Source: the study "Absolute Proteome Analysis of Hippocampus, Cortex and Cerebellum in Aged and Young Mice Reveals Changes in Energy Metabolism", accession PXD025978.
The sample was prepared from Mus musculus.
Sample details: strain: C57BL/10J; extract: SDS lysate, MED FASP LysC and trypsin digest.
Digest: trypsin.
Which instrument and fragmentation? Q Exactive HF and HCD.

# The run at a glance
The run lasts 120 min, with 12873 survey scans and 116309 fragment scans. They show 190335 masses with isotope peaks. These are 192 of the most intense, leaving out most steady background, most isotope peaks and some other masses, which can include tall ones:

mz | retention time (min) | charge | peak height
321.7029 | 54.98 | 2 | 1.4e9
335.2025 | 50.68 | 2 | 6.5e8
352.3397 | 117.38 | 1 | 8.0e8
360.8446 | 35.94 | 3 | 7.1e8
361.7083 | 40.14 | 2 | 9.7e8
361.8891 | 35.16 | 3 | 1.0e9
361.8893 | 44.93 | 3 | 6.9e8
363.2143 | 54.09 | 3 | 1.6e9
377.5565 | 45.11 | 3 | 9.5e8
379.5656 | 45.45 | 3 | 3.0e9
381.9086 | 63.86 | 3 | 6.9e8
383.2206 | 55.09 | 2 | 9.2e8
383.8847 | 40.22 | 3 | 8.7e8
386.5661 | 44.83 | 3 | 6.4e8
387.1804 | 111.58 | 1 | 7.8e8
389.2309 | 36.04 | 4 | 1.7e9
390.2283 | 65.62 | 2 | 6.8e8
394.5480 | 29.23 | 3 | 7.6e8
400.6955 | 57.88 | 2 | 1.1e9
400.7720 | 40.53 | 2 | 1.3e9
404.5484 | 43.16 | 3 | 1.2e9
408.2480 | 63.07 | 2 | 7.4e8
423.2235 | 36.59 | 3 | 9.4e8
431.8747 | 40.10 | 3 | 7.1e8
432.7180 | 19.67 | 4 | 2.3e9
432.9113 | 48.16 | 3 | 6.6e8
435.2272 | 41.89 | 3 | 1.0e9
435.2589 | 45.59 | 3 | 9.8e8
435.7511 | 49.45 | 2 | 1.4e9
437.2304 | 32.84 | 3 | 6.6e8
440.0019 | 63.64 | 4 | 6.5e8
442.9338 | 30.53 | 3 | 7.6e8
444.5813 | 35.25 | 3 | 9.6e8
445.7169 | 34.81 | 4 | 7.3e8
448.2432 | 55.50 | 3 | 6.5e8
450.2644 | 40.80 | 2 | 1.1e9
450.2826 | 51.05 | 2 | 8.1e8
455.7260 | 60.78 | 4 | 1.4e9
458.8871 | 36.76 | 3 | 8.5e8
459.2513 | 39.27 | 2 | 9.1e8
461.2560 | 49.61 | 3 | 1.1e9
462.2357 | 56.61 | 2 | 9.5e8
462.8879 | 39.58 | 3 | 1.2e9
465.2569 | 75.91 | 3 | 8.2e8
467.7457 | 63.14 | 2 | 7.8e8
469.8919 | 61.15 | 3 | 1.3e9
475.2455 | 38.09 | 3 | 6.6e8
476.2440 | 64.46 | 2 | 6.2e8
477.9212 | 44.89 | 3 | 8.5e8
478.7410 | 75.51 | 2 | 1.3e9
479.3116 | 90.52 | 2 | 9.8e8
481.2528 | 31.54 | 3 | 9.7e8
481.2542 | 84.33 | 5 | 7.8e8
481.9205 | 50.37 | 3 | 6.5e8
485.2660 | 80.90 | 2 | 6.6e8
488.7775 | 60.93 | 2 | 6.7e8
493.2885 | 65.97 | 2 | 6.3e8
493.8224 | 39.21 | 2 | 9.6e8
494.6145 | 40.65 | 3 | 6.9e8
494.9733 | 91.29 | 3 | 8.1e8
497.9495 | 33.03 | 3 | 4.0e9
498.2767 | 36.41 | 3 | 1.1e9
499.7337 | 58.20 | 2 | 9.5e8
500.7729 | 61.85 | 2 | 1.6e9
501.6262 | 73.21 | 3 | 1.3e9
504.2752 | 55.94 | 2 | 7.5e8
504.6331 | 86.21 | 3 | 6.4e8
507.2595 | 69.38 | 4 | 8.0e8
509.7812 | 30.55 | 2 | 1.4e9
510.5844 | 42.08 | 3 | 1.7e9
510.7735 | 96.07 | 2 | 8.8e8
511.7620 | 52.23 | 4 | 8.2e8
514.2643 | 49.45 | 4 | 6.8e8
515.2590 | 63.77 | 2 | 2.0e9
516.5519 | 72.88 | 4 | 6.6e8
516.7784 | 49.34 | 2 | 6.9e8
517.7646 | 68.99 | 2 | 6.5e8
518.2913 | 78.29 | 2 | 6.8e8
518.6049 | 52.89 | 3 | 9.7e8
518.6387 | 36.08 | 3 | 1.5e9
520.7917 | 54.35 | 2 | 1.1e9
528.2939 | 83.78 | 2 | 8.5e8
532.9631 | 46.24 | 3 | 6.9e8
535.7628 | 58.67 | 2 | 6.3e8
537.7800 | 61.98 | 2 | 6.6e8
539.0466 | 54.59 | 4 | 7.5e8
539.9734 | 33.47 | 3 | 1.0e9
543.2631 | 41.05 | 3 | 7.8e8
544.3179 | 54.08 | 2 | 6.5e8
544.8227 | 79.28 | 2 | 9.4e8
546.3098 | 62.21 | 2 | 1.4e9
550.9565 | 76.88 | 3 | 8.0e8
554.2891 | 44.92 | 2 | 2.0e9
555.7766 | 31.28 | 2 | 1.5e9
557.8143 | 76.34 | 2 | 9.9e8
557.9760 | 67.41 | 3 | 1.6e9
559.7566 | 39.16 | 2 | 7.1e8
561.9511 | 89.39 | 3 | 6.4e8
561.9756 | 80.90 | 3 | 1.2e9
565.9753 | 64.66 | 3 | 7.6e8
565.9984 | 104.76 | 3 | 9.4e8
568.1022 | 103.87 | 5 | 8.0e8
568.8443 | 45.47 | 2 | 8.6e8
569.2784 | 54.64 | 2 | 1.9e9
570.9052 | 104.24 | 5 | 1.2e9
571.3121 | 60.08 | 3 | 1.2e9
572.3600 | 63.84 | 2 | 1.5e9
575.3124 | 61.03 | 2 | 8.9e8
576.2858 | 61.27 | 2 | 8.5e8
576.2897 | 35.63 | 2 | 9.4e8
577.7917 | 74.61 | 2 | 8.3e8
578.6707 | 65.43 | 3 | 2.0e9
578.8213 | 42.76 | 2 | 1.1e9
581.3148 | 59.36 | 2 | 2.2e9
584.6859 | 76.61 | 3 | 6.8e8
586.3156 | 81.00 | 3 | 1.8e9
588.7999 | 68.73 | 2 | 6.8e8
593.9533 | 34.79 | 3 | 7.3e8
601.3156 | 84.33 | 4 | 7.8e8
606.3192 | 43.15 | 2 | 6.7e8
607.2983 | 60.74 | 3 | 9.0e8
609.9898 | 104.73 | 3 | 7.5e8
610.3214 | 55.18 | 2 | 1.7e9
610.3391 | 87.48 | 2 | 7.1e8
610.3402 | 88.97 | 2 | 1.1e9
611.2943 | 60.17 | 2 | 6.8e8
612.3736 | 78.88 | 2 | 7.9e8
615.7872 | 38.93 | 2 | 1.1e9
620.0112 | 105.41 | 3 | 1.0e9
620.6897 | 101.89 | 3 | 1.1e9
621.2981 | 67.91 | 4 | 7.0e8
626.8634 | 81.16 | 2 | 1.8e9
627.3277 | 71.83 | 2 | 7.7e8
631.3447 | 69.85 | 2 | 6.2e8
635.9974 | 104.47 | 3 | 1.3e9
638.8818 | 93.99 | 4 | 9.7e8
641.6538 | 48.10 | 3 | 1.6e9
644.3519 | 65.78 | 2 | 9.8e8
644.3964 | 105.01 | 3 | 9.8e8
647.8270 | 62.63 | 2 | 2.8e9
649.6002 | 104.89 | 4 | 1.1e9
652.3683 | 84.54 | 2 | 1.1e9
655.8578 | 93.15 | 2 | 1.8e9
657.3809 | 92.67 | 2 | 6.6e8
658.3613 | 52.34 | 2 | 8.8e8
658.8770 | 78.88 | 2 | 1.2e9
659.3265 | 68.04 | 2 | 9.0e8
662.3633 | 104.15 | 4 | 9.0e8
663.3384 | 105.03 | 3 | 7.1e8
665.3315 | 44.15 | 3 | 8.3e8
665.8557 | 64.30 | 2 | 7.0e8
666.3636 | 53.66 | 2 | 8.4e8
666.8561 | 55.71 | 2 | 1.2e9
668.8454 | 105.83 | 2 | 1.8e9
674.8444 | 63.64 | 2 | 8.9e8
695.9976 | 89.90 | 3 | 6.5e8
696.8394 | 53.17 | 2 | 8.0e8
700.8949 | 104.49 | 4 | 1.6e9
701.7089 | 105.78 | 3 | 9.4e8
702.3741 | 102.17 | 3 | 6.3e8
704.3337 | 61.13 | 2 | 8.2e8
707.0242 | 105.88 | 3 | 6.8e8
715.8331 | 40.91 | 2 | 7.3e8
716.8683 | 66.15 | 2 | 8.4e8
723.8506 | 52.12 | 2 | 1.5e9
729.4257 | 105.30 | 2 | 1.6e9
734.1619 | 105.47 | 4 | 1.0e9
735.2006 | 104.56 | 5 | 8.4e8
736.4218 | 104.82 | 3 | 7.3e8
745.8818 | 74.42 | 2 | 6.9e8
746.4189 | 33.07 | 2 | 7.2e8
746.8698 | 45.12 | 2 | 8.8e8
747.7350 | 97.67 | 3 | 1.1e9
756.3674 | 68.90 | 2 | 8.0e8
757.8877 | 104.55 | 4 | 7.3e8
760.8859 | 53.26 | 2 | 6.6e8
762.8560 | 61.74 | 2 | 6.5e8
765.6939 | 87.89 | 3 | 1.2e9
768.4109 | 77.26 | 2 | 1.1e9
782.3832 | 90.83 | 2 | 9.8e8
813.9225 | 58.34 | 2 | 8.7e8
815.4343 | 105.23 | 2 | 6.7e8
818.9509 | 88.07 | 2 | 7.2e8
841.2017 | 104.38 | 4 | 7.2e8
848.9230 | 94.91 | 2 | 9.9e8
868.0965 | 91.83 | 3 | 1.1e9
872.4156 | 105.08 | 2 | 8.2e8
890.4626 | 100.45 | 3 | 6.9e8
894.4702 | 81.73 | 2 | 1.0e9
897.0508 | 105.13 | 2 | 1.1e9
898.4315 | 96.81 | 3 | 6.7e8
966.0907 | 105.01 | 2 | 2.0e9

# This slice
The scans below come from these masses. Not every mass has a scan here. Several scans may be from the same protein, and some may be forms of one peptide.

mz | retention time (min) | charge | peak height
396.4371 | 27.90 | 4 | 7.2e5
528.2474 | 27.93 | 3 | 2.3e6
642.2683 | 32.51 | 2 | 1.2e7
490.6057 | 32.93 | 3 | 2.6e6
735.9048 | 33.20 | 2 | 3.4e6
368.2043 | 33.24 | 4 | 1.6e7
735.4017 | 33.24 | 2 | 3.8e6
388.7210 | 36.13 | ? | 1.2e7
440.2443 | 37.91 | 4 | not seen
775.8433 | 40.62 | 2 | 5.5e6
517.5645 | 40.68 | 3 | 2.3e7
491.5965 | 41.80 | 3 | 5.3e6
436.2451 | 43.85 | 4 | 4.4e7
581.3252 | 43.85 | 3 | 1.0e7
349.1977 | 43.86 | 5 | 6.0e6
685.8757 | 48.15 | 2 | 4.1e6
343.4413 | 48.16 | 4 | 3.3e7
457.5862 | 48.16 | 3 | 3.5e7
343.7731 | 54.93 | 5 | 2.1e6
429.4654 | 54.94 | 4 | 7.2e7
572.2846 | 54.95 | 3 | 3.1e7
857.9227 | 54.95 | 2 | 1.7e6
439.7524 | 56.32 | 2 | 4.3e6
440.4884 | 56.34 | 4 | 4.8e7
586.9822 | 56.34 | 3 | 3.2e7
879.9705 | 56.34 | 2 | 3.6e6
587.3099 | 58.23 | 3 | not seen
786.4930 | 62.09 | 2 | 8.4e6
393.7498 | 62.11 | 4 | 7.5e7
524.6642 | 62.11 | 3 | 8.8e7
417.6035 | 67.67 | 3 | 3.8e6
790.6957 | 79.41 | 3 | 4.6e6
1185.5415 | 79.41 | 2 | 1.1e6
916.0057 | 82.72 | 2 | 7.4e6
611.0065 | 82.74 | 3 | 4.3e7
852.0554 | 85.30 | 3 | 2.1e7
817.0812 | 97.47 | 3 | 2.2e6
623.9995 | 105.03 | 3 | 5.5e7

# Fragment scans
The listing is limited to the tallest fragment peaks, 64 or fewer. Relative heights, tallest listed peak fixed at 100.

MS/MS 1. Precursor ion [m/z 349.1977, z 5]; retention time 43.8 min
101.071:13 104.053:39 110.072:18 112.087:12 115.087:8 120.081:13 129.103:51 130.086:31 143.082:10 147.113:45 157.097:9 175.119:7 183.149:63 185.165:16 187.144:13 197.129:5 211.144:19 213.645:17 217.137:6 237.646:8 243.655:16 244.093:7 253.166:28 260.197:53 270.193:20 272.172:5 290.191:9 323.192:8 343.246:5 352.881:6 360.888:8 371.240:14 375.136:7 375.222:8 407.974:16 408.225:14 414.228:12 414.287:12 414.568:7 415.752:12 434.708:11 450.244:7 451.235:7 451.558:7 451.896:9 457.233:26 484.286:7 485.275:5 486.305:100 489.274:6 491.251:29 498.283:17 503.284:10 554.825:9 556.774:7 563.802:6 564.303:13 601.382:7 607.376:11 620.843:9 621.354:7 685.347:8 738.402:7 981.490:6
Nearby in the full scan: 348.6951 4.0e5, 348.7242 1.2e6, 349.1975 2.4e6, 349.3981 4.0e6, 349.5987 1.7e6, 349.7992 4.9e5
Fragment matches: y1 +K at 147.11; y2 +L at 260.20; y3 +D at 375.22; y4 +Q at 503.28; y9++ at 564.30; y10++ +L at 620.84; y10+++ at 414.23; b2 +LR at 270.19; b3 +T at 371.24; b9++ at 554.83; y1-H2O at 129.10; y1-NH3 at 130.09; y4-H2O at 485.28; b2-NH3 at 253.17; a3 at 343.25; int(MQD) at 375.14; immonium Q at 101.07; immonium M at 104.05; immonium H at 110.07; immonium R-NH3 at 112.09
Likeliest peptide: LRTMLVRTHMQDLK
Estimated confidence: 99%
Runners-up: none
Protein: Septin-4 (Septin4, P28661)

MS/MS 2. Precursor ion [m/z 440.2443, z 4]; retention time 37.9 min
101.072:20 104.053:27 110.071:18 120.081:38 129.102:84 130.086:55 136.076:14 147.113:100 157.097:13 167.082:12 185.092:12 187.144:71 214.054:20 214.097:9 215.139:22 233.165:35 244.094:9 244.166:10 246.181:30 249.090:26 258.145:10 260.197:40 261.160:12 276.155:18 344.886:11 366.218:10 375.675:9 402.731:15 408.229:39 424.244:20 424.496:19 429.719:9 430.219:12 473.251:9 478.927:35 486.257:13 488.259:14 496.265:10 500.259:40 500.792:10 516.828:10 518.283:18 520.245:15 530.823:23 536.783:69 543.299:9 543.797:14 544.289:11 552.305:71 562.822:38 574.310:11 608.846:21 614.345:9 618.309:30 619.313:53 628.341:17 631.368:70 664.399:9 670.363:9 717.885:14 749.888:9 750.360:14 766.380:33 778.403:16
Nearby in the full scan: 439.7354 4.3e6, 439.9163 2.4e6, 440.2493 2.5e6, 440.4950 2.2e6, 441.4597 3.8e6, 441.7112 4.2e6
Against scan 1, this peptide measures about 16.00 Da heavier. Shared peaks include scan 1's y1 and y2. Shifted by that mass, divided by the ion's charge: scan 1's b9++ to 562.82.
Fragment matches: y1 +K at 147.11; y2 +L at 260.20; b9++ at 562.82; b10++ +M at 628.34; b12++ +QD at 749.89; b12+++ at 500.26; y1-H2O at 129.10; y1-NH3 at 130.09; y4-NH3 at 486.26; parent-CH4SO++++ at 424.24; immonium Q at 101.07; immonium M at 104.05; immonium H at 110.07; parent-CH4SO++++ iso1 at 424.50
Likeliest peptide: LRTM[+15.9949]LVRTHMQDLK
Estimated confidence: 90%
Runners-up: none
Protein: Septin-4 (Septin4, P28661)

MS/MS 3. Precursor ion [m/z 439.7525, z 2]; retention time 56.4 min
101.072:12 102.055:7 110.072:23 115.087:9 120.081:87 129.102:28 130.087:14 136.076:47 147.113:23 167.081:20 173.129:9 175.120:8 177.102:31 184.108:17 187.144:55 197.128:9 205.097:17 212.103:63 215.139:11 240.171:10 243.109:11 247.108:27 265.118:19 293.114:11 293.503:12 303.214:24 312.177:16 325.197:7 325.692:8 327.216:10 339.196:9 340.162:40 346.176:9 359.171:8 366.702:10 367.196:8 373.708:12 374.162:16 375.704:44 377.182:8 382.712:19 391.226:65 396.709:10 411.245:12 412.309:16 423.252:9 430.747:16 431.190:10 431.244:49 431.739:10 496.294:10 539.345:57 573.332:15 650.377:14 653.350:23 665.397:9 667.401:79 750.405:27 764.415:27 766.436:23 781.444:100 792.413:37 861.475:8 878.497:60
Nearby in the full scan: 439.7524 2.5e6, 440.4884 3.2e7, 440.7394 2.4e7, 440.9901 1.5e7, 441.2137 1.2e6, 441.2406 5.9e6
Fragment matches: y1 +K at 147.11; y2 +R at 303.21; y4 +VH at 539.35; y5 +Q at 667.40; y6 +N at 781.44; y6++ at 391.23; b2 +PN at 212.10; b3 +Q at 340.16; b6++ +VHR at 366.70; y1-H2O at 129.10; y1-NH3 at 130.09; y3-NH3 at 423.25; y5-NH3 at 650.38; y5-NH3++ at 325.69; y6-NH3 at 764.42; y6-NH3++ at 382.71; a2 at 184.11; parent-H2O++ at 430.75; parent at 878.50; int(NQ) at 243.11; immonium Q at 101.07; immonium H at 110.07
Likeliest peptide: PNQVHRK
Estimated confidence: 95%
Runners-up: none
Protein: Septin-4 (Septin4, P28661) (or a close relative)

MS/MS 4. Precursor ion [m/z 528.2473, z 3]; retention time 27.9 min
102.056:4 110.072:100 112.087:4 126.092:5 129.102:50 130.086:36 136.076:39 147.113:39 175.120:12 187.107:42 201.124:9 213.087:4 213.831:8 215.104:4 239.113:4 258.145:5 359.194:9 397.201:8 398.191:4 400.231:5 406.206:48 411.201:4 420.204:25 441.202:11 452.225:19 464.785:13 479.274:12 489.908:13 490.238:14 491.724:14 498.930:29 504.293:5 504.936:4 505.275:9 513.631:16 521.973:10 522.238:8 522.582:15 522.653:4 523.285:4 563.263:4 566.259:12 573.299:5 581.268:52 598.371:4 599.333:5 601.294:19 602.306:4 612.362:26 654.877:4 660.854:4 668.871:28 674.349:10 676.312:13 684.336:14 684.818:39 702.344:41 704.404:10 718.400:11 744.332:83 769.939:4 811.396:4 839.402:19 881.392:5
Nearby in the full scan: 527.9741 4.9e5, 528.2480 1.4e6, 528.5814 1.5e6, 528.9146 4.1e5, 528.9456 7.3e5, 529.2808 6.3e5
Fragment matches: y1 +R at 175.12; y3 +NY at 452.23; y4 +E at 581.27; y5 +Y at 744.33; y6 +H at 881.39; y6++ at 441.20; y7++ +T at 491.72; y10++ +TRE at 684.82; y11+++ +V at 489.91; b2 +DV at 215.10; b5 +TRE at 601.29; b6 +T at 702.34; b7 +H at 839.40; b7++ at 420.20; b9++ +YE at 566.26; y4-H2O at 563.26; y10-NH3++ at 676.31; b6-H2O at 684.34; b7-H2O++ at 411.20; a2 at 187.11; a5 at 573.30; a6 at 674.35; parent-H2O+++ at 522.24; int(VT) at 201.12; int(TH) at 239.11; immonium E at 102.06; immonium H at 110.07; immonium R-NH3 at 112.09; immonium Y at 136.08; y11+++ iso1 at 490.24
Likeliest peptide: DVTRETHYENYR
Estimated confidence: 99%
Runners-up: none
Protein: Septin-4 (Septin4, P28661)

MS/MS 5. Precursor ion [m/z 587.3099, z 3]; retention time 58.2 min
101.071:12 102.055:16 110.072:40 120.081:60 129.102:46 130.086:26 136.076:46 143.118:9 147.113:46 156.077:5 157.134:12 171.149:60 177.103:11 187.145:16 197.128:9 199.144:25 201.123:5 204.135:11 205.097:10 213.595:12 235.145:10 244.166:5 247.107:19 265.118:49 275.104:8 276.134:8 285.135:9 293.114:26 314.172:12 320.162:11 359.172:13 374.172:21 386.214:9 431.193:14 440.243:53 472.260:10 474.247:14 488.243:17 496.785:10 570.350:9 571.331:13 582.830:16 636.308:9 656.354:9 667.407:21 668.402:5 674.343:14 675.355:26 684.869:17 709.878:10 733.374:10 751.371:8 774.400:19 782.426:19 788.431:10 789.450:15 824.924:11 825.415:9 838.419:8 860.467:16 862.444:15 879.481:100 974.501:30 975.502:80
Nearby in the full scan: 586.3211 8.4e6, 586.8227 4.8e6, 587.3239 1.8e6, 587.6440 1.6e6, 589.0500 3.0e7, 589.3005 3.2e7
Fragment matches: y1 +K at 147.11; y5 at 667.41; y6 +N[+0.9840] at 782.43; y7 +P at 879.48; y7++ at 440.24; y8++ +L at 496.79; y10++ +AT at 582.83; y11++ +F at 656.35; y12++ +G at 684.87; b2 +EY at 293.11; y1-H2O at 129.10; y1-NH3 at 130.09; y7-NH3 at 862.44; b2-H2O at 275.10; b3-H2O at 374.17; b4-H2O at 431.19; a1 at 102.06; a2 at 265.12; int(GF-CO) at 177.10; int(GF) at 205.10; int(GFA) at 276.13; int(YVG) at 320.16; int(PN[+0.9840]QVHR) at 733.37; immonium Q at 101.07; immonium H at 110.07; immonium F at 120.08; immonium Y at 136.08
Likeliest peptide: EYVGFATLPN[+0.9840]QVHRK
Estimated confidence: 85%
Runners-up: EYVGFATLPNQVHR[+0.9840]K - 10%
Positional isomers that this scan does not fully resolve.
Protein: Septin-4 (Septin4, P28661)

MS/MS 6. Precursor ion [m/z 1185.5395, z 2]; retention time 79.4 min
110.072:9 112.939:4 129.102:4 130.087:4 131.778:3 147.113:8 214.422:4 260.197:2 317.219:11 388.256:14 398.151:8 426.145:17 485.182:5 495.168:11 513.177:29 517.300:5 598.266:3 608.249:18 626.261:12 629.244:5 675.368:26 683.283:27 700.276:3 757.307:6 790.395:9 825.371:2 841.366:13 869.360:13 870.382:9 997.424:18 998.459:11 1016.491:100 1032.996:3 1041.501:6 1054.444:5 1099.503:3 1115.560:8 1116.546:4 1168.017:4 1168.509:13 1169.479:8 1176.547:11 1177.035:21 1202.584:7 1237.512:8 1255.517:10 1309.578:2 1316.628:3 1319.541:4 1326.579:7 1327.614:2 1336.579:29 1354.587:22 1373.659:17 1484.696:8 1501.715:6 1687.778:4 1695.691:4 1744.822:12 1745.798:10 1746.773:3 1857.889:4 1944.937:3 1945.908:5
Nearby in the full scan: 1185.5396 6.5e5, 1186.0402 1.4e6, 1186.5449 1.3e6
Fragment matches: y1 +K at 147.11; y2 +I at 260.20; y3 +G at 317.22; y4 +A at 388.26; y5 +E at 517.30; y7 +GT at 675.37; y8 +D at 790.40; y10 +PE at 1016.49; y11 +V at 1115.56; y12 +S at 1202.58; y13 +N at 1316.63; y14 +G at 1373.66; y15 +Q at 1501.72; y17 +GW at 1744.82; y18 +L at 1857.89; y19 +S at 1944.94; y20++ +H at 1041.50; b3 +[+42.0106]-MDH at 426.15; b4 +S at 513.18; b5 +L at 626.26; b6 +G at 683.28; b7 +W at 869.36; b8 +Q at 997.42; b9 +G at 1054.44; b11 +NS at 1255.52; b12 +V at 1354.59; y1-H2O at 129.10; y1-NH3 at 130.09; y15-NH3 at 1484.70; b4-H2O at 495.17; b5-H2O at 608.25; b11-H2O at 1237.51; b12-H2O at 1336.58; a3 at 398.15; a4 at 485.18; a5 at 598.27; a7 at 841.37; parent-NH3++ at 1177.04; int(PEDGTE) at 629.24; immonium H at 110.07
Likeliest peptide: [+42.0106]-MDHSLGWQGNSVPEDGTEAGIK
Estimated confidence: 99%
Runners-up: none
Protein: Septin-4 (Septin4, P28661)

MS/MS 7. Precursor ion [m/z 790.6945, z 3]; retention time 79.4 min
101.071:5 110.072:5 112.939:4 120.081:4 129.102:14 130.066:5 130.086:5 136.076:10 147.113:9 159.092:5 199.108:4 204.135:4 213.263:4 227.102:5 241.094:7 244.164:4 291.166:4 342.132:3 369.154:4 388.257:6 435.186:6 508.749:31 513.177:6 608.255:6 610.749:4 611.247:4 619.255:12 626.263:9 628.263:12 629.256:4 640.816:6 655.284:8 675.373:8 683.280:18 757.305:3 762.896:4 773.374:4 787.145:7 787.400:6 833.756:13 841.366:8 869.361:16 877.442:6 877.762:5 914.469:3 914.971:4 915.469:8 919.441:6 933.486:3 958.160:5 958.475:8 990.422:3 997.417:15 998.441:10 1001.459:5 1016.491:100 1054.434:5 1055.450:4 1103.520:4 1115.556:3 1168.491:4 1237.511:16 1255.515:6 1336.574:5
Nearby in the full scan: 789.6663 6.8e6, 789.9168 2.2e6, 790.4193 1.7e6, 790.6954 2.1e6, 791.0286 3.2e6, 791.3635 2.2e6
The same neutral mass as scan 6, at another charge and at about the same time. Recurring here: scan 6's b8, b9, b11, y1, y4, y7, y10 and y11.
Fragment matches: y1 +K at 147.11; y4 +AGI at 388.26; y7 +GTE at 675.37; y9 +ED at 919.44; y10 +P at 1016.49; y10++ at 508.75; y11 +V at 1115.56; b4 at 513.18; b5 +L at 626.26; b6 +G at 683.28; b7 +W at 869.36; b7++ at 435.19; b8 +Q at 997.42; b9 +G at 1054.43; b10 +N at 1168.49; b11 +S at 1255.52; b11++ at 628.26; y1-H2O at 129.10; y1-NH3 at 130.09; y8-NH3 at 773.37; b5-H2O at 608.26; b11-H2O at 1237.51; b11-H2O++ at 619.26; b12-H2O at 1336.57; a6 at 655.28; a7 at 841.37; int(PE-CO) at 199.11; int(PE) at 227.10; int(PED) at 342.13; immonium Q at 101.07; immonium H at 110.07; immonium W at 159.09
Likeliest peptide: [+42.0106]-MDHSLGWQGNSVPEDGTEAGIK
Estimated confidence: 99%
Runners-up: none
Protein: Septin-4 (Septin4, P28661)

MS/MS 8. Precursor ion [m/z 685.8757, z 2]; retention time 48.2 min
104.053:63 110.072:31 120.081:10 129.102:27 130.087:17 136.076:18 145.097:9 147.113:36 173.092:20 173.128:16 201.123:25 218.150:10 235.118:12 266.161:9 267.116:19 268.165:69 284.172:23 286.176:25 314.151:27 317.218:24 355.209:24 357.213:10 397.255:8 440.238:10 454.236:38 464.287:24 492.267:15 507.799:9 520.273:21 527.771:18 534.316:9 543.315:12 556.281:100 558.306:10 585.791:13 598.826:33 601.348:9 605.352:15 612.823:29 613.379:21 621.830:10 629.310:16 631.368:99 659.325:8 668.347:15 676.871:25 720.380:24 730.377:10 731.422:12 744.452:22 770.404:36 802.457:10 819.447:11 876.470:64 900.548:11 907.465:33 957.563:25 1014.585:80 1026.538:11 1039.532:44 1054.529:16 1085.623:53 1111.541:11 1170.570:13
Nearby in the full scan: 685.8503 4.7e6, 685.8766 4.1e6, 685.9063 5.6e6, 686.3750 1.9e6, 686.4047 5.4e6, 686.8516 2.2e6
Fragment matches: y1 +K at 147.11; y3 +GI at 317.22; y4 +F at 464.29; y5 +H at 601.35; b6 at 770.40; b7 +H at 907.47; b7++ at 454.24; b8 +F at 1054.53; b8++ at 527.77; b9 +G at 1111.54; b9++ at 556.28; b10++ +I at 612.82; y1-H2O at 129.10; y1-NH3 at 130.09; a8 at 1026.54; parent-H2O++ at 676.87; immonium H at 110.07; immonium F at 120.08
Likeliest peptide: IREEIEHFGIK
Estimated confidence: 98%
Runners-up: none
Protein: Septin-4 (Septin4, P28661)

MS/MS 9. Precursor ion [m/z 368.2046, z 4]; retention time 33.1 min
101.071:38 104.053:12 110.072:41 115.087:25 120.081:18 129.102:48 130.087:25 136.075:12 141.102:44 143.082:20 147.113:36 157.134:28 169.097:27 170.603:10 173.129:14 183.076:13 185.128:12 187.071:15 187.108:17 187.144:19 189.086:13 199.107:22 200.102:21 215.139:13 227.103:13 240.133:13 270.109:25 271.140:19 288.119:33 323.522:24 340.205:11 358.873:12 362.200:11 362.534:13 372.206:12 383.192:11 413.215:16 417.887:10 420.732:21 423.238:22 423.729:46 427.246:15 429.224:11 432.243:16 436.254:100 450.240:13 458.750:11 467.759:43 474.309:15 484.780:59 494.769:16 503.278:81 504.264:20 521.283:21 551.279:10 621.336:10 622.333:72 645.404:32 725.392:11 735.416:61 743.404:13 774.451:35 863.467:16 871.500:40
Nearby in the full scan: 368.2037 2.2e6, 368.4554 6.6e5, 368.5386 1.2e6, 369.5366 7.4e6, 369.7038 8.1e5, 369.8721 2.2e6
Fragment matches: y1 +K at 147.11; y5 at 645.40; y6 +E at 774.45; y7 +P at 871.50; y7++ at 436.25; y8++ +P at 484.78; y8+++ at 323.52; b2 +AD at 187.07; b3 +T at 288.12; y1-H2O at 129.10; y1-NH3 at 130.09; y7-H2O++ at 427.25; b3-H2O at 270.11; b4-H2O at 383.19; int(PEVDRK) at 725.39
Likeliest peptide: ADTLTPPEVDRKK
Estimated confidence: 99%
Runners-up: none
Protein: Septin-4 (Septin4, P28661)

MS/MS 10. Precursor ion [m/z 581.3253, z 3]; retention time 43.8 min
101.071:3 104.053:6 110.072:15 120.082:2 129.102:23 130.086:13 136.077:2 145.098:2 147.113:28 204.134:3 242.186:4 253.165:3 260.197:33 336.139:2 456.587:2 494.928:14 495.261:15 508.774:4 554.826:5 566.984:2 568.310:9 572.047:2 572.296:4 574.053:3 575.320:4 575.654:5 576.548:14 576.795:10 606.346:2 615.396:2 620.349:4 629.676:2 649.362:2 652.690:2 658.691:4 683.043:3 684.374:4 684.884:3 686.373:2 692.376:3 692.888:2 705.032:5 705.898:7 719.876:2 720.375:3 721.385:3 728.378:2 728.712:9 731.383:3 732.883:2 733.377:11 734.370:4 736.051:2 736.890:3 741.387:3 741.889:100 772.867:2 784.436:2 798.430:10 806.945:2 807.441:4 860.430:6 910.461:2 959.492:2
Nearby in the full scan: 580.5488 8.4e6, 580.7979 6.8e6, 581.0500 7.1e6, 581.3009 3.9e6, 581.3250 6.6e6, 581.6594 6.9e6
Same neutral mass as scan 1, in a different charge state and at about the same time. Recurring here: that scan's b9++, y1 and y2.
Fragment matches: y1 +K at 147.11; y2 +L at 260.20; y11++ at 686.37; y12++ +T at 736.89; b9++ at 554.83; b10++ +M at 620.35; b11++ +Q at 684.37; b12++ +D at 741.89; b13++ +L at 798.43; y1-H2O at 129.10; y1-NH3 at 130.09; y2-H2O at 242.19; y12-NH3++ at 728.38; b2-NH3 at 253.17; b12-H2O++ at 732.88; b12-NH3++ at 733.38; parent-H2O+++ at 575.32; parent-NH3+++ at 575.65; immonium Q at 101.07; immonium M at 104.05; immonium H at 110.07
Likeliest peptide: LRTMLVRTHMQDLK
Estimated confidence: 99%
Runners-up: none
Protein: Septin-4 (Septin4, P28661)

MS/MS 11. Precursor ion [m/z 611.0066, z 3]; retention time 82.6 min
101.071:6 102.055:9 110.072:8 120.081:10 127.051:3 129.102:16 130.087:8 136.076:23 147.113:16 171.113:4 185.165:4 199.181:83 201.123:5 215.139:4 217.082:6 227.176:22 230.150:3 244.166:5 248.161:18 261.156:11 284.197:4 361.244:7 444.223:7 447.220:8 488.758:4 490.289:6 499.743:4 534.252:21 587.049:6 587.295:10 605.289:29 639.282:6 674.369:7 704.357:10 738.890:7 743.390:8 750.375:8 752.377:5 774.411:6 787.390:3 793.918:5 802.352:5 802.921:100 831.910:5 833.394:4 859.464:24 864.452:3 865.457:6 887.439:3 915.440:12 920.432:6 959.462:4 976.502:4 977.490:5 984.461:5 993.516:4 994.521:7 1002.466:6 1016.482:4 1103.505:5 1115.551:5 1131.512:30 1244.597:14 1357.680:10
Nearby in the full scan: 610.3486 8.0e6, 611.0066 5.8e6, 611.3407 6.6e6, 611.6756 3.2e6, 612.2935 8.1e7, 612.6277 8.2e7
Fragment matches: y1 +K at 147.11; y2 +T at 248.16; y3 +I at 361.24; y4 +E at 490.29; y11++ at 674.37; y12++ +E at 738.89; y13++ +A at 774.41; y14++ +G at 802.92; y15++ +L at 859.46; b2 +LL at 227.18; b3 +G at 284.20; y1-H2O at 129.10; y1-NH3 at 130.09; y2-H2O at 230.15; y14-H2O++ at 793.92; a2 at 199.18; int(LG) at 171.11; int(TV) at 201.12; int(IT) at 215.14; immonium Q at 101.07; immonium E at 102.06
Likeliest peptide: LLGAEERIMQTVEITK
Estimated confidence: 99%
Runners-up: none
Protein: Septin-4 (Septin4, P28661)

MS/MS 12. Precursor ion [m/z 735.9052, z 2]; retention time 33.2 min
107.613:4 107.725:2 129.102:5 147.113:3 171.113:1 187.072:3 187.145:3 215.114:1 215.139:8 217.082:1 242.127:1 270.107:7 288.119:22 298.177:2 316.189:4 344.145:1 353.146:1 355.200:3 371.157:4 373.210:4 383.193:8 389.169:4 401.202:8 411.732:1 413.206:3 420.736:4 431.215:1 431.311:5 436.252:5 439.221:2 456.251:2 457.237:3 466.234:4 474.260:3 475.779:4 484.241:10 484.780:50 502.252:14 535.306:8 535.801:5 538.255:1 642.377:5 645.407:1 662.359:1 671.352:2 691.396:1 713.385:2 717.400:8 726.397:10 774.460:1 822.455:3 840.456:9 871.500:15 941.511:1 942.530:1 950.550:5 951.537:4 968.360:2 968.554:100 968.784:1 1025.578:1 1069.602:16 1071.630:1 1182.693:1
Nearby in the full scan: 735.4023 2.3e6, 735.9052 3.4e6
Fragment matches: y1 +K at 147.11; y3 +RK at 431.31; y5 +VD at 645.41; y6 +E at 774.46; y7 +P at 871.50; y7++ at 436.25; y8 +P at 968.55; y8++ at 484.78; y9 +T at 1069.60; y9++ at 535.31; y10 +L at 1182.69; y11++ +T at 642.38; b2 +AD at 187.07; b3 +T at 288.12; b4 +L at 401.20; b5 +T at 502.25; b12++ at 662.36; y1-H2O at 129.10; y8-H2O at 950.55; y8-NH3 at 951.54; y8-H2O++ at 475.78; b3-H2O at 270.11; b4-H2O at 383.19; b5-H2O at 484.24; a4 at 373.21; a5 at 474.26; parent-H2O++ at 726.40; int(TL-CO) at 187.15; int(TL) at 215.14; int(DT) at 217.08; int(TLT-H2O) at 298.18; int(TLT) at 316.19; int(EVD) at 344.15; int(DTLT) at 431.22; int(PPEVD) at 538.26
Likeliest peptide: ADTLTPPEVDRKK at M+1
Estimated confidence: 99%
Runners-up: none
Protein: Septin-4 (Septin4, P28661)

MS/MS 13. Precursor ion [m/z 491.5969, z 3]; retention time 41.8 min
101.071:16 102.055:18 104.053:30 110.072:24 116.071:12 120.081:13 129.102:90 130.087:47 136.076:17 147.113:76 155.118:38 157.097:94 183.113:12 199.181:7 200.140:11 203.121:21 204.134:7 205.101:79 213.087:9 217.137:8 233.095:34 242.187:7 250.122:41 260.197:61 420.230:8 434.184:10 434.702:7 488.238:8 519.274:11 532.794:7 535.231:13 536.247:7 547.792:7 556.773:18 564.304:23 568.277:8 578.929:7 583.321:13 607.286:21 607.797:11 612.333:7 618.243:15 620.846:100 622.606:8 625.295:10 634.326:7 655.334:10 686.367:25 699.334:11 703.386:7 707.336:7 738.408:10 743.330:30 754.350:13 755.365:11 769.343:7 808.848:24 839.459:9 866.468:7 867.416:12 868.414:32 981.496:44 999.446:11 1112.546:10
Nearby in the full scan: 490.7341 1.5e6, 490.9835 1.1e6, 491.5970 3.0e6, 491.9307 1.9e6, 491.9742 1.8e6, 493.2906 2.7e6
Compared with scan 1, the neutral mass is about 269.18 Da lighter. Recurring here: that scan's y1, y2, y9++ and y10++. Moved by the same mass, divided by the ion's charge: scan 1's b9++ to 420.23 (b7++ here).
Fragment matches: y1 +K at 147.11; y2 +L at 260.20; y5 +MQD at 634.33; y9++ at 564.30; y10++ +L at 620.85; y11++ +M at 686.37; b2 +TM at 233.10; b7 at 839.46; b7++ at 420.23; y1-H2O at 129.10; y1-NH3 at 130.09; y2-H2O at 242.19; y6-NH3 at 754.35; y10-NH3++ at 612.33; a2 at 205.10; immonium Q at 101.07; immonium M at 104.05; immonium H at 110.07
Likeliest peptide: TMLVRTHMQDLK
Estimated confidence: 99%
Runners-up: none
Protein: Septin-4 (Septin4, P28661)

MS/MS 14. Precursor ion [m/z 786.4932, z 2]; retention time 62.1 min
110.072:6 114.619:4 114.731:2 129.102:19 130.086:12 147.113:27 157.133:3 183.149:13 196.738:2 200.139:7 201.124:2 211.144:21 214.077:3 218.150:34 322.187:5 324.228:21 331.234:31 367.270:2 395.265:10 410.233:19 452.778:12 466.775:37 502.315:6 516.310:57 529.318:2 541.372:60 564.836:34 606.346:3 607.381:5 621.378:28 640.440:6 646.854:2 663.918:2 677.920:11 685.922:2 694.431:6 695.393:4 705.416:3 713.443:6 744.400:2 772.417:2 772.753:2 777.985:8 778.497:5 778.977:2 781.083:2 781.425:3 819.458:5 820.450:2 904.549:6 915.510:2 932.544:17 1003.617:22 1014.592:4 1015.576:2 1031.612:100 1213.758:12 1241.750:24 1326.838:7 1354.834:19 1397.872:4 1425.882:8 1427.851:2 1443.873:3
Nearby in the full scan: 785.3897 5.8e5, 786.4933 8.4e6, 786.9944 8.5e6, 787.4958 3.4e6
Fragment matches: y1 +K at 147.11; y2 +A at 218.15; y3 +L at 331.23; y5 +PI at 541.37; y6 +V at 640.44; y12++ at 694.43; b3 +ALH at 322.19; b5 +QR at 606.35; b6 +V at 705.42; b7 +N at 819.46; b7++ at 410.23; b8 +I at 932.54; b8++ at 466.78; b9 +V at 1031.61; b9++ at 516.31; b10++ +P at 564.84; b11 +I at 1241.75; b11++ at 621.38; b12 +L at 1354.83; b12++ at 677.92; b13 +A at 1425.88; b13++ at 713.44; y1-H2O at 129.10; y1-NH3 at 130.09; y2-H2O at 200.14; y2-NH3 at 201.12; y12-NH3++ at 685.92; b8-NH3 at 915.51; b9-NH3 at 1014.59; a2 at 157.13; a8 at 904.55; a9 at 1003.62; a11 at 1213.76; a12 at 1326.84; a13 at 1397.87; parent-NH3++ at 777.99; int(PI-CO) at 183.15; int(PI) at 211.14; int(PIL) at 324.23; int(PILA) at 395.27; immonium H at 110.07
Likeliest peptide: ALHQRVNIVPILAK
Estimated confidence: 99%
Runners-up: none
Protein: Septin-4 (Septin4, P28661)

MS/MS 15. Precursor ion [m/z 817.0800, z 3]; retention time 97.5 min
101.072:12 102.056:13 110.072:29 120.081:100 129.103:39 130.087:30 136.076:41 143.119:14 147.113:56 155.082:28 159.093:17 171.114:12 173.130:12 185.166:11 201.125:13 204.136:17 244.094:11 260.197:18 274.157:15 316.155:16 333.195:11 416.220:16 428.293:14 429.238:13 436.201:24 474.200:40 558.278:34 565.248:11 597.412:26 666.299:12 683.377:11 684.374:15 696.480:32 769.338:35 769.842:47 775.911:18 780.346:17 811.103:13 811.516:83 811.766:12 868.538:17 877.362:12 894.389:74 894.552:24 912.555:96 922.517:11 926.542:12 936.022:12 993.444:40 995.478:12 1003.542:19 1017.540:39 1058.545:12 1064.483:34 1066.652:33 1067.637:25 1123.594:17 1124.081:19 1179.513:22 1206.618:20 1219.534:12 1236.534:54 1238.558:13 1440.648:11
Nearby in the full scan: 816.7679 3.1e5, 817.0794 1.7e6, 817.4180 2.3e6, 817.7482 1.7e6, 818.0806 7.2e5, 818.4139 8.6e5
Fragment matches: y1 +K at 147.11; y2 +W at 333.20; y3 +C at 436.20; y4 +E at 565.25; y5 +T at 666.30; y6 +N at 780.35; y7 +N at 894.39; y8 +V at 993.44; y9 +A at 1064.48; y10 +D at 1179.51; y11 +G at 1236.53; y13 +GF at 1440.65; y14++ +P at 769.34; y16++ +DT at 877.36; b5 at 597.41; b6 +V at 696.48; b7 +D at 811.52; b8 +T at 912.56; y1-H2O at 129.10; y1-NH3 at 130.09; b8-H2O at 894.55; b13-H2O++ at 684.37; int(AV-CO) at 143.12; int(PG) at 155.08; int(AV) at 171.11; int(GDA) at 244.09; int(TIVD) at 429.24; int(PGFGD) at 474.20; immonium E at 102.06; immonium F at 120.08; immonium W at 159.09; y14++ iso1 at 769.84
Likeliest peptide: LRLTIVDTPGFGDAVNNTECWK
Estimated confidence: 99%
Runners-up: none
Protein: Septin-4 (Septin4, P28661)

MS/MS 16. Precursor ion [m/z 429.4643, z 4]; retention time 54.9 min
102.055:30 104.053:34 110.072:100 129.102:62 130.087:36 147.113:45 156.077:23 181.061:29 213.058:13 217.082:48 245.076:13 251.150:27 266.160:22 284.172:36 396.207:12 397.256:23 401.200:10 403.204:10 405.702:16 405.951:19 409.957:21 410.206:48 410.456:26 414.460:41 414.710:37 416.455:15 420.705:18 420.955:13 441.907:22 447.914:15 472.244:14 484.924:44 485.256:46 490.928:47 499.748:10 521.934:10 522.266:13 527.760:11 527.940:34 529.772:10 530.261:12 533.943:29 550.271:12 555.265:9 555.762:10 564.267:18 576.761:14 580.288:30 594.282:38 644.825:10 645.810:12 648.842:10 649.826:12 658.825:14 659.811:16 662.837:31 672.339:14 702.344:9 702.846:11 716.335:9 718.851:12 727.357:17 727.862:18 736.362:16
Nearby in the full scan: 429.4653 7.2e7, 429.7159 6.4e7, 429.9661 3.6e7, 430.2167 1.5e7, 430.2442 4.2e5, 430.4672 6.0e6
Fragment matches: y1 +K at 147.11; y2 +H at 284.17; y3 +L at 397.26; y10+++ at 447.91; y11+++ +E at 490.93; y12+++ +E at 533.94; b2 +DE at 245.08; b9++ at 594.28; b11++ +ML at 716.34; y1-H2O at 129.10; y1-NH3 at 130.09; y2-H2O at 266.16; a2 at 217.08; immonium E at 102.06; immonium M at 104.05; immonium H at 110.07
Likeliest peptide: DEELRRMQEMLHK
Estimated confidence: 99%
Runners-up: none
Protein: Septin-4 (Septin4, P28661)

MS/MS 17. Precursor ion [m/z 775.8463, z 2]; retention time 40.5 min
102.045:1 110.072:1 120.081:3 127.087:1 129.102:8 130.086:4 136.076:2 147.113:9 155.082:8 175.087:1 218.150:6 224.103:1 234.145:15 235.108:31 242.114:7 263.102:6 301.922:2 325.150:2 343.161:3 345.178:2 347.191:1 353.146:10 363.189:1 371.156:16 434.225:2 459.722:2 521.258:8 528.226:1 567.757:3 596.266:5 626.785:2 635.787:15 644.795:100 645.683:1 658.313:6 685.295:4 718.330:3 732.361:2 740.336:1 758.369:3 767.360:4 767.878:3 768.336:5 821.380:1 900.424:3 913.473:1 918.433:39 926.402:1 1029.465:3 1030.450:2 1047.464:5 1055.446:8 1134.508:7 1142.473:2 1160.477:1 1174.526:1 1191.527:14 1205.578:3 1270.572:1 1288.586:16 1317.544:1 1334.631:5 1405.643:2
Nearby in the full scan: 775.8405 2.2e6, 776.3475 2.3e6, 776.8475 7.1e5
Fragment matches: y1 +K at 147.11; y2 +S at 234.15; y3 +E at 363.19; y4 +A at 434.23; y5 +S at 521.26; y6 +H at 658.31; y7 +Y at 821.38; y8 +P at 918.43; y8++ at 459.72; y9 +E at 1047.46; y10 +S at 1134.51; y10++ at 567.76; y11 +G at 1191.53; y11++ at 596.27; y12 +P at 1288.59; y12++ at 644.80; y13++ +F at 718.33; b2 +DF at 263.10; b12 at 1317.54; y1-H2O at 129.10; y1-NH3 at 130.09; y3-H2O at 345.18; y8-H2O at 900.42; y9-H2O at 1029.47; y9-NH3 at 1030.45; y12-H2O at 1270.57; y12-H2O++ at 635.79; a2 at 235.11; int(PG-CO) at 127.09; int(PG) at 155.08; int(PGS-H2O) at 224.10; int(PGS) at 242.11; int(PGSE) at 371.16; int(PYHSAE) at 685.30; immonium H at 110.07; immonium F at 120.08; immonium Y at 136.08
Likeliest peptide: DFPGSEPYHSAESK
Estimated confidence: 99%
Runners-up: none
Protein: Septin-4 (Septin4, P28661)

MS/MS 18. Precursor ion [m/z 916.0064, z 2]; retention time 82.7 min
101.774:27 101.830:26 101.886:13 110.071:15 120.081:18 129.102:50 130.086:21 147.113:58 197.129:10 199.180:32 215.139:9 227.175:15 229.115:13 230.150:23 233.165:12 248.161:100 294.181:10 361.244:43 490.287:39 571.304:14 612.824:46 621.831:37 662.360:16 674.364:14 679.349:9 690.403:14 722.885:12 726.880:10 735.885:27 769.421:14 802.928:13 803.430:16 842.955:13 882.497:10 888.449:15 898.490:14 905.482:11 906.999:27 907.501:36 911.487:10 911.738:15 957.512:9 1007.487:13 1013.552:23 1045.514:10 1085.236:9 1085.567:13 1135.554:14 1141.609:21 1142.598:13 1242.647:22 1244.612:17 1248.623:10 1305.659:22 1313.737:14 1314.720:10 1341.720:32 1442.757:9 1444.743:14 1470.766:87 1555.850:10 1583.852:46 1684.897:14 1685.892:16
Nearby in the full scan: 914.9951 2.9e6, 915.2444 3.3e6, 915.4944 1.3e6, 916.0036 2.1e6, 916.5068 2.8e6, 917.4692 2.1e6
Same neutral mass as scan 11, in a different charge state and at about the same time. Recurring here: scan 11's b2, y1, y2, y3, y4, y11++ and y14++.
Fragment matches: y1 +K at 147.11; y2 +T at 248.16; y3 +I at 361.24; y4 +E at 490.29; y6 +TV at 690.40; y11++ at 674.36; y14++ +GAE at 802.93; b2 +LL at 227.18; b7 at 769.42; b8 +I at 882.50; b9 +M at 1013.55; b10 +Q at 1141.61; b10++ at 571.30; b11 +T at 1242.65; b11++ at 621.83; b12 +V at 1341.72; b13 +E at 1470.77; b13++ at 735.89; b14 +I at 1583.85; b15 +T at 1684.90; b15++ at 842.96; y1-H2O at 129.10; y1-NH3 at 130.09; y2-H2O at 230.15; b11-H2O++ at 612.82; b12-H2O++ at 662.36; b13-H2O++ at 726.88; a2 at 199.18; a14 at 1555.85; parent-H2O++ at 907.00; parent-NH3++ at 907.50; int(IT-H2O) at 197.13; int(IT) at 215.14; y14++ iso1 at 803.43; b15 iso1 at 1685.89
Likeliest peptide: LLGAEERIMQTVEITK
Estimated confidence: 99%
Runners-up: none
Protein: Septin-4 (Septin4, P28661)

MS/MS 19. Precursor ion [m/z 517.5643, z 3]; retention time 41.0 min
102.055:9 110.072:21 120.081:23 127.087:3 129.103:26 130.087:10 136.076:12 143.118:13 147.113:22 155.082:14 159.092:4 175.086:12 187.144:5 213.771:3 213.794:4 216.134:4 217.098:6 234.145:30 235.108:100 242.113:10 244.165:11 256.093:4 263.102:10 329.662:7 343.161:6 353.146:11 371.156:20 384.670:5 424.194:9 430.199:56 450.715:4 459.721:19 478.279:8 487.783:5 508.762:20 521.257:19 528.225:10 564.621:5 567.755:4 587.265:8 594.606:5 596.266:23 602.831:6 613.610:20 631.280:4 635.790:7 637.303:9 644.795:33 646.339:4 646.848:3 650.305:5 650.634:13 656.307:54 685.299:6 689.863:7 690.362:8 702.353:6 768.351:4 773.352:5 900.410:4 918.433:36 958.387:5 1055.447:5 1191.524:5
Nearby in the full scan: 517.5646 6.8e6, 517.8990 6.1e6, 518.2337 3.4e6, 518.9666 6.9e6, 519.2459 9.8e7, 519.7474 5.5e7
The same neutral mass as scan 17, in a different charge state and at about the same time. The peaks in common include that scan's y2, y5, y8, y8++, y10++, y11, y11++ and y12++.
Fragment matches: y1 +K at 147.11; y2 +S at 234.15; y5 +SAE at 521.26; y6++ +H at 329.66; y8 +PY at 918.43; y8++ at 459.72; y10++ +SE at 567.76; y11 +G at 1191.52; y11++ at 596.27; y12++ +P at 644.80; y12+++ at 430.20; b2 +DF at 263.10; y1-H2O at 129.10; y1-NH3 at 130.09; y2-H2O at 216.13; y8-H2O++ at 450.72; y11-H2O++ at 587.27; y12-H2O++ at 635.79; a2 at 235.11; int(PG-CO) at 127.09; int(PG) at 155.08; int(PGS) at 242.11; int(PGSE) at 371.16; int(PYHSAE) at 685.30; immonium E at 102.06; immonium H at 110.07; immonium F at 120.08; immonium Y at 136.08
Likeliest peptide: DFPGSEPYHSAESK
Estimated confidence: 99%
Runners-up: none
Protein: Septin-4 (Septin4, P28661)

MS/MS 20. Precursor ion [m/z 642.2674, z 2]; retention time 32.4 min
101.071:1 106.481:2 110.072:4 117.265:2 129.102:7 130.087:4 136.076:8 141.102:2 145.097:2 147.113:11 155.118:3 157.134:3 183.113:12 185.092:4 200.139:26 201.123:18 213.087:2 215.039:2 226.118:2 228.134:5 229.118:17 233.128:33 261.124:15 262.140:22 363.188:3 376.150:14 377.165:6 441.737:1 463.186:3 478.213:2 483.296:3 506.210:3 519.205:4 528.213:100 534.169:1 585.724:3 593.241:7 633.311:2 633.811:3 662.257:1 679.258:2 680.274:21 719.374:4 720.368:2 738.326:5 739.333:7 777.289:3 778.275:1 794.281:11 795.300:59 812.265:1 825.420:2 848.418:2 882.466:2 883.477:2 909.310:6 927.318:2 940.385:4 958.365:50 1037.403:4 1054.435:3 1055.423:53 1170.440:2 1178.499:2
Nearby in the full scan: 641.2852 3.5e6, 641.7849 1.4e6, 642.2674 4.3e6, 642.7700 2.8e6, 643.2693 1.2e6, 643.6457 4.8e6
Fragment matches: y1 +K at 147.11; y2 +D at 262.14; y3 +D at 377.17; y4 +E at 506.21; y5 +S at 593.24; y6 +S at 680.27; y7 +D at 795.30; y8 +Y at 958.37; y9 +P at 1055.42; y9++ at 528.21; y10 +D at 1170.44; y10++ at 585.72; b2 +LD at 229.12; y1-H2O at 129.10; y1-NH3 at 130.09; y6-H2O at 662.26; y7-H2O at 777.29; y7-NH3 at 778.28; y9-H2O at 1037.40; y9-H2O++ at 519.21; a2 at 201.12; int(DP-CO) at 185.09; int(DP) at 213.09; int(PY-CO) at 233.13; int(PY) at 261.12; int(DPY) at 376.15; int(PYDSSE) at 679.26; immonium Y at 136.08
Likeliest peptide: LDPYDSSEDDK
Estimated confidence: 99%
Runners-up: none
Protein: Septin-4 (Septin4, P28661)

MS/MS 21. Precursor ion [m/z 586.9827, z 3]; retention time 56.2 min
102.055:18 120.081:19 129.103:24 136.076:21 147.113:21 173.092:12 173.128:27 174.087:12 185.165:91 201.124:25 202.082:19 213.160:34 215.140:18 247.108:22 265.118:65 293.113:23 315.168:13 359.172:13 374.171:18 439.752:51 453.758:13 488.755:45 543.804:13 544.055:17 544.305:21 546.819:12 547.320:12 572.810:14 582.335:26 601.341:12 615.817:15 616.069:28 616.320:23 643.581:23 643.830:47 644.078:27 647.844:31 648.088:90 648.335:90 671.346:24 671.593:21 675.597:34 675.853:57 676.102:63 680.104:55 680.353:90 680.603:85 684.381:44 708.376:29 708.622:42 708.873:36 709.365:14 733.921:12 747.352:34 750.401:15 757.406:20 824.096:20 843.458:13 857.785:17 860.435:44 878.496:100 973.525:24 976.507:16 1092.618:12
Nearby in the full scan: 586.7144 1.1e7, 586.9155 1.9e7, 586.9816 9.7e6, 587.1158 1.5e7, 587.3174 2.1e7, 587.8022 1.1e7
Against scan 5, this peptide measures about 0.98 Da lighter. The peaks in common include that scan's b2 and y1. Moved by the same mass, divided by the ion's charge: scan 5's y7 to 878.50, y7++ to 439.75, y10++ to 582.34, y12++ to 684.38.
Fragment matches: y1 +K at 147.11; y7 at 878.50; y7++ at 439.75; y9 +TL at 1092.62; y9++ at 546.82; y10++ +A at 582.34; y12++ +GF at 684.38; y13++ +V at 733.92; b2 +EY at 293.11; y1-H2O at 129.10; b3-H2O at 374.17; a1 at 102.06; a2 at 265.12; immonium F at 120.08; immonium Y at 136.08; y9++ iso1 at 547.32
Likeliest peptide: EYVGFATLPNQVHRK
Estimated confidence: 90%
Runners-up: none
Protein: Septin-4 (Septin4, P28661)

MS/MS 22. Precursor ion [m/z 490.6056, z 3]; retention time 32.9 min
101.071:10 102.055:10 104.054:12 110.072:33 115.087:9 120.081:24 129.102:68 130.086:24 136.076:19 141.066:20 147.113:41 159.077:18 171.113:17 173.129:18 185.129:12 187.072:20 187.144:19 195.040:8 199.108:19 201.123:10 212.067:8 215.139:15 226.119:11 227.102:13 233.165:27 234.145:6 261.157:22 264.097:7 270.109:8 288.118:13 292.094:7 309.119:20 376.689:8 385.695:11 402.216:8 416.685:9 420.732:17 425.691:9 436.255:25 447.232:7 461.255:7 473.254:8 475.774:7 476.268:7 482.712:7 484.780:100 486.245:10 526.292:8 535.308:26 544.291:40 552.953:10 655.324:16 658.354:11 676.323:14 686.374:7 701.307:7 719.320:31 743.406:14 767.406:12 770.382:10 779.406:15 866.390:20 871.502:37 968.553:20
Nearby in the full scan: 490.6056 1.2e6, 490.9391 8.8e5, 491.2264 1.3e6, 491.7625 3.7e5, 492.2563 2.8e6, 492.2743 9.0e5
Same neutral mass as scan 9, in a different charge state and at about the same time. Recurring here: scan 9's b2, b3, y1, y7, y7++ and y8++.
Fragment matches: y1 +K at 147.11; y7 at 871.50; y7++ at 436.26; y8 +P at 968.55; y8++ at 484.78; y9++ +T at 535.31; b2 +AD at 187.07; b3 +T at 288.12; y1-H2O at 129.10; y1-NH3 at 130.09; y8-H2O++ at 475.77; y8-NH3++ at 476.27; b3-H2O at 270.11; a2 at 159.08; immonium E at 102.06
Likeliest peptide: ADTLTPPEVDRKK
Estimated confidence: 99%
Runners-up: none
Protein: Septin-4 (Septin4, P28661)

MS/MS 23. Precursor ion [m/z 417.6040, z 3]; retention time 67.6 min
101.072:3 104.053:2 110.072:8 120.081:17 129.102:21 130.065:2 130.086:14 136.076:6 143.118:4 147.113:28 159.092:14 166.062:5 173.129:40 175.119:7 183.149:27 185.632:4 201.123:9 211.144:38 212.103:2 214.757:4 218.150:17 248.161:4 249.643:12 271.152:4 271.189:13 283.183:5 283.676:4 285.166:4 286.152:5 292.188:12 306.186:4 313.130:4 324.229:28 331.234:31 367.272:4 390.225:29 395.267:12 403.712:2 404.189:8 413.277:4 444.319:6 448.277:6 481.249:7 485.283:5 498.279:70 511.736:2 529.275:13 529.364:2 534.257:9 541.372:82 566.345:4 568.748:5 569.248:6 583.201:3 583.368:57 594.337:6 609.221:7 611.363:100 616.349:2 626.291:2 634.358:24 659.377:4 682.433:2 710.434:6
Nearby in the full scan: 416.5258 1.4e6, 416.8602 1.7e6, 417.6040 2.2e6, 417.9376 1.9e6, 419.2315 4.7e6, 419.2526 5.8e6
Relative to scan 14, this peptide measures about 321.18 Da lighter. The peaks in common include that scan's y1, y2, y3 and y5. Moved by the same mass, divided by the ion's charge: scan 14's b5 to 285.17 (b2 here), b7 to 498.28 (b4 here), b7++ to 249.64 (b4++ here), b8 to 611.36 (b5 here), b8++ to 306.19 (b5++ here).
Fragment matches: y1 +K at 147.11; y2 +A at 218.15; y3 +L at 331.23; y4 +I at 444.32; y5 +P at 541.37; y5++ at 271.19; b2 +QR at 285.17; b4 +VN at 498.28; b4++ at 249.64; b5 +I at 611.36; b5++ at 306.19; b6 +V at 710.43; y1-H2O at 129.10; y1-NH3 at 130.09; y2-NH3 at 201.12; b4-NH3 at 481.25; b5-NH3 at 594.34; a1 at 101.07; a5 at 583.37; a6 at 682.43; int(PI-CO) at 183.15; int(PI) at 211.14; int(PIL) at 324.23; int(PILA) at 395.27
Likeliest peptide: QRVNIVPILAK
Estimated confidence: 99%
Runners-up: none
Protein: Septin-4 (Septin4, P28661)

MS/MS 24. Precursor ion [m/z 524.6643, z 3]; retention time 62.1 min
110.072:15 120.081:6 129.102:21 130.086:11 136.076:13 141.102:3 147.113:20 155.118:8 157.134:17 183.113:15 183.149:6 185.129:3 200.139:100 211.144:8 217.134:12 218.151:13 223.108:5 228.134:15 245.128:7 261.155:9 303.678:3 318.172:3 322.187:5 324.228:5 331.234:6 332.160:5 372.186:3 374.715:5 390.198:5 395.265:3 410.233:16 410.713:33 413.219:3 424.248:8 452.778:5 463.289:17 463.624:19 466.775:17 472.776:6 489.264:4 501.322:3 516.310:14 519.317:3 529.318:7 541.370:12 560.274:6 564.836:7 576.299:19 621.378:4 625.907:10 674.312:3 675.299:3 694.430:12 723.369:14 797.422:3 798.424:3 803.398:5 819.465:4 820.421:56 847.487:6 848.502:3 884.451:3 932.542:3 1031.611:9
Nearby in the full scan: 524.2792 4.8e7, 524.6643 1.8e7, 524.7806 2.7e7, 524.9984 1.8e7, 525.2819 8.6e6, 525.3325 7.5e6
The same neutral mass as scan 14, at another charge and at about the same time. Recurring here: scan 14's b9++, b10++, b11++, y1, y2, y3, y5 and y12++.
Fragment matches: y1 +K at 147.11; y2 +A at 218.15; y3 +L at 331.23; y5 +PI at 541.37; y11++ at 625.91; y12++ +H at 694.43; y12+++ at 463.29; b2 +AL at 185.13; b3 +H at 322.19; b5++ +QR at 303.68; b7 +VN at 819.47; b7++ at 410.23; b8 +I at 932.54; b8++ at 466.78; b9 +V at 1031.61; b9++ at 516.31; b10++ +P at 564.84; b11++ +I at 621.38; y1-H2O at 129.10; y1-NH3 at 130.09; y2-H2O at 200.14; a2 at 157.13; int(PIL) at 324.23; int(PILA) at 395.27; immonium H at 110.07; y12+++ iso1 at 463.62
Likeliest peptide: ALHQRVNIVPILAK
Estimated confidence: 99%
Runners-up: none
Protein: Septin-4 (Septin4, P28661)

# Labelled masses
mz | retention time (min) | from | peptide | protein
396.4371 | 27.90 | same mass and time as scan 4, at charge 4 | DVTRETHYENYR | Septin4
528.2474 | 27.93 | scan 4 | DVTRETHYENYR | Septin4
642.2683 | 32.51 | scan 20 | LDPYDSSEDDK | Septin4
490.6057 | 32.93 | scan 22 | ADTLTPPEVDRKK | Septin4
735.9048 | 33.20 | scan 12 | ADTLTPPEVDRKK at M+1 | Septin4
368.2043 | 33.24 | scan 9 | ADTLTPPEVDRKK | Septin4
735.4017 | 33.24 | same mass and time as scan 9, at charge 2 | ADTLTPPEVDRKK | Septin4
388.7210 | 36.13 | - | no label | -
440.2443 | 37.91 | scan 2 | LRTM[+15.9949]LVRTHMQDLK | Septin4
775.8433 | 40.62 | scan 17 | DFPGSEPYHSAESK | Septin4
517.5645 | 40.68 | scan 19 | DFPGSEPYHSAESK | Septin4
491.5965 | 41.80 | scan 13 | TMLVRTHMQDLK | Septin4
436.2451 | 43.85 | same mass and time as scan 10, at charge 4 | LRTMLVRTHMQDLK | Septin4
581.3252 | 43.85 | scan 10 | LRTMLVRTHMQDLK | Septin4
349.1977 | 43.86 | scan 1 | LRTMLVRTHMQDLK | Septin4
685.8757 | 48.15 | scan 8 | IREEIEHFGIK | Septin4
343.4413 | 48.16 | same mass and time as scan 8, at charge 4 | IREEIEHFGIK | Septin4
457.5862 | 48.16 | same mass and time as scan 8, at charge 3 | IREEIEHFGIK | Septin4
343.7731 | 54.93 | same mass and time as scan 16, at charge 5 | DEELRRMQEMLHK | Septin4
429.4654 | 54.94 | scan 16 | DEELRRMQEMLHK | Septin4
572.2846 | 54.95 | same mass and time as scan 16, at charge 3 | DEELRRMQEMLHK | Septin4
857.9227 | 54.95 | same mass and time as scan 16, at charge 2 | DEELRRMQEMLHK | Septin4
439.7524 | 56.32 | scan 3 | PNQVHRK | Septin4 (or a close relative)
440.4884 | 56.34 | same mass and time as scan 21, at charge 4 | EYVGFATLPNQVHRK | Septin4
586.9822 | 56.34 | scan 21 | EYVGFATLPNQVHRK | Septin4
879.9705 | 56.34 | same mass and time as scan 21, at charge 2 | EYVGFATLPNQVHRK | Septin4
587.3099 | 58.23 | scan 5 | EYVGFATLPN[+0.9840]QVHRK (site uncertain) | Septin4
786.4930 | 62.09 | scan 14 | ALHQRVNIVPILAK | Septin4
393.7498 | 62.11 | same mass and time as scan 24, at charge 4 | ALHQRVNIVPILAK | Septin4
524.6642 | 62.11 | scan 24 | ALHQRVNIVPILAK | Septin4
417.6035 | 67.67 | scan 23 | QRVNIVPILAK | Septin4
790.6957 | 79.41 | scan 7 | [+42.0106]-MDHSLGWQGNSVPEDGTEAGIK | Septin4
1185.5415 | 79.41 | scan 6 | [+42.0106]-MDHSLGWQGNSVPEDGTEAGIK | Septin4
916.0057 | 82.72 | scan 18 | LLGAEERIMQTVEITK | Septin4
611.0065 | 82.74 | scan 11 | LLGAEERIMQTVEITK | Septin4
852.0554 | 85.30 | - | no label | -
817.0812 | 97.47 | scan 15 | LRLTIVDTPGFGDAVNNTECWK | Septin4
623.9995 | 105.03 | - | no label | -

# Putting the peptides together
- Scans 1, 2, 3, 4, 5, 6, 7, 8, 9, 10, 11, 12, 13, 14, 15, 16, 17, 18, 19, 20, 21, 22, 23 and 24: 15 peptides of Septin-4 (Septin4, P28661). These scans cover residues 1-22, 40-53, 112-137, 175-190, 202-223, 277-303, 306-316, 383-408 and 457-469 of its 478 residues. 1 of the peptides could also come from a close relative.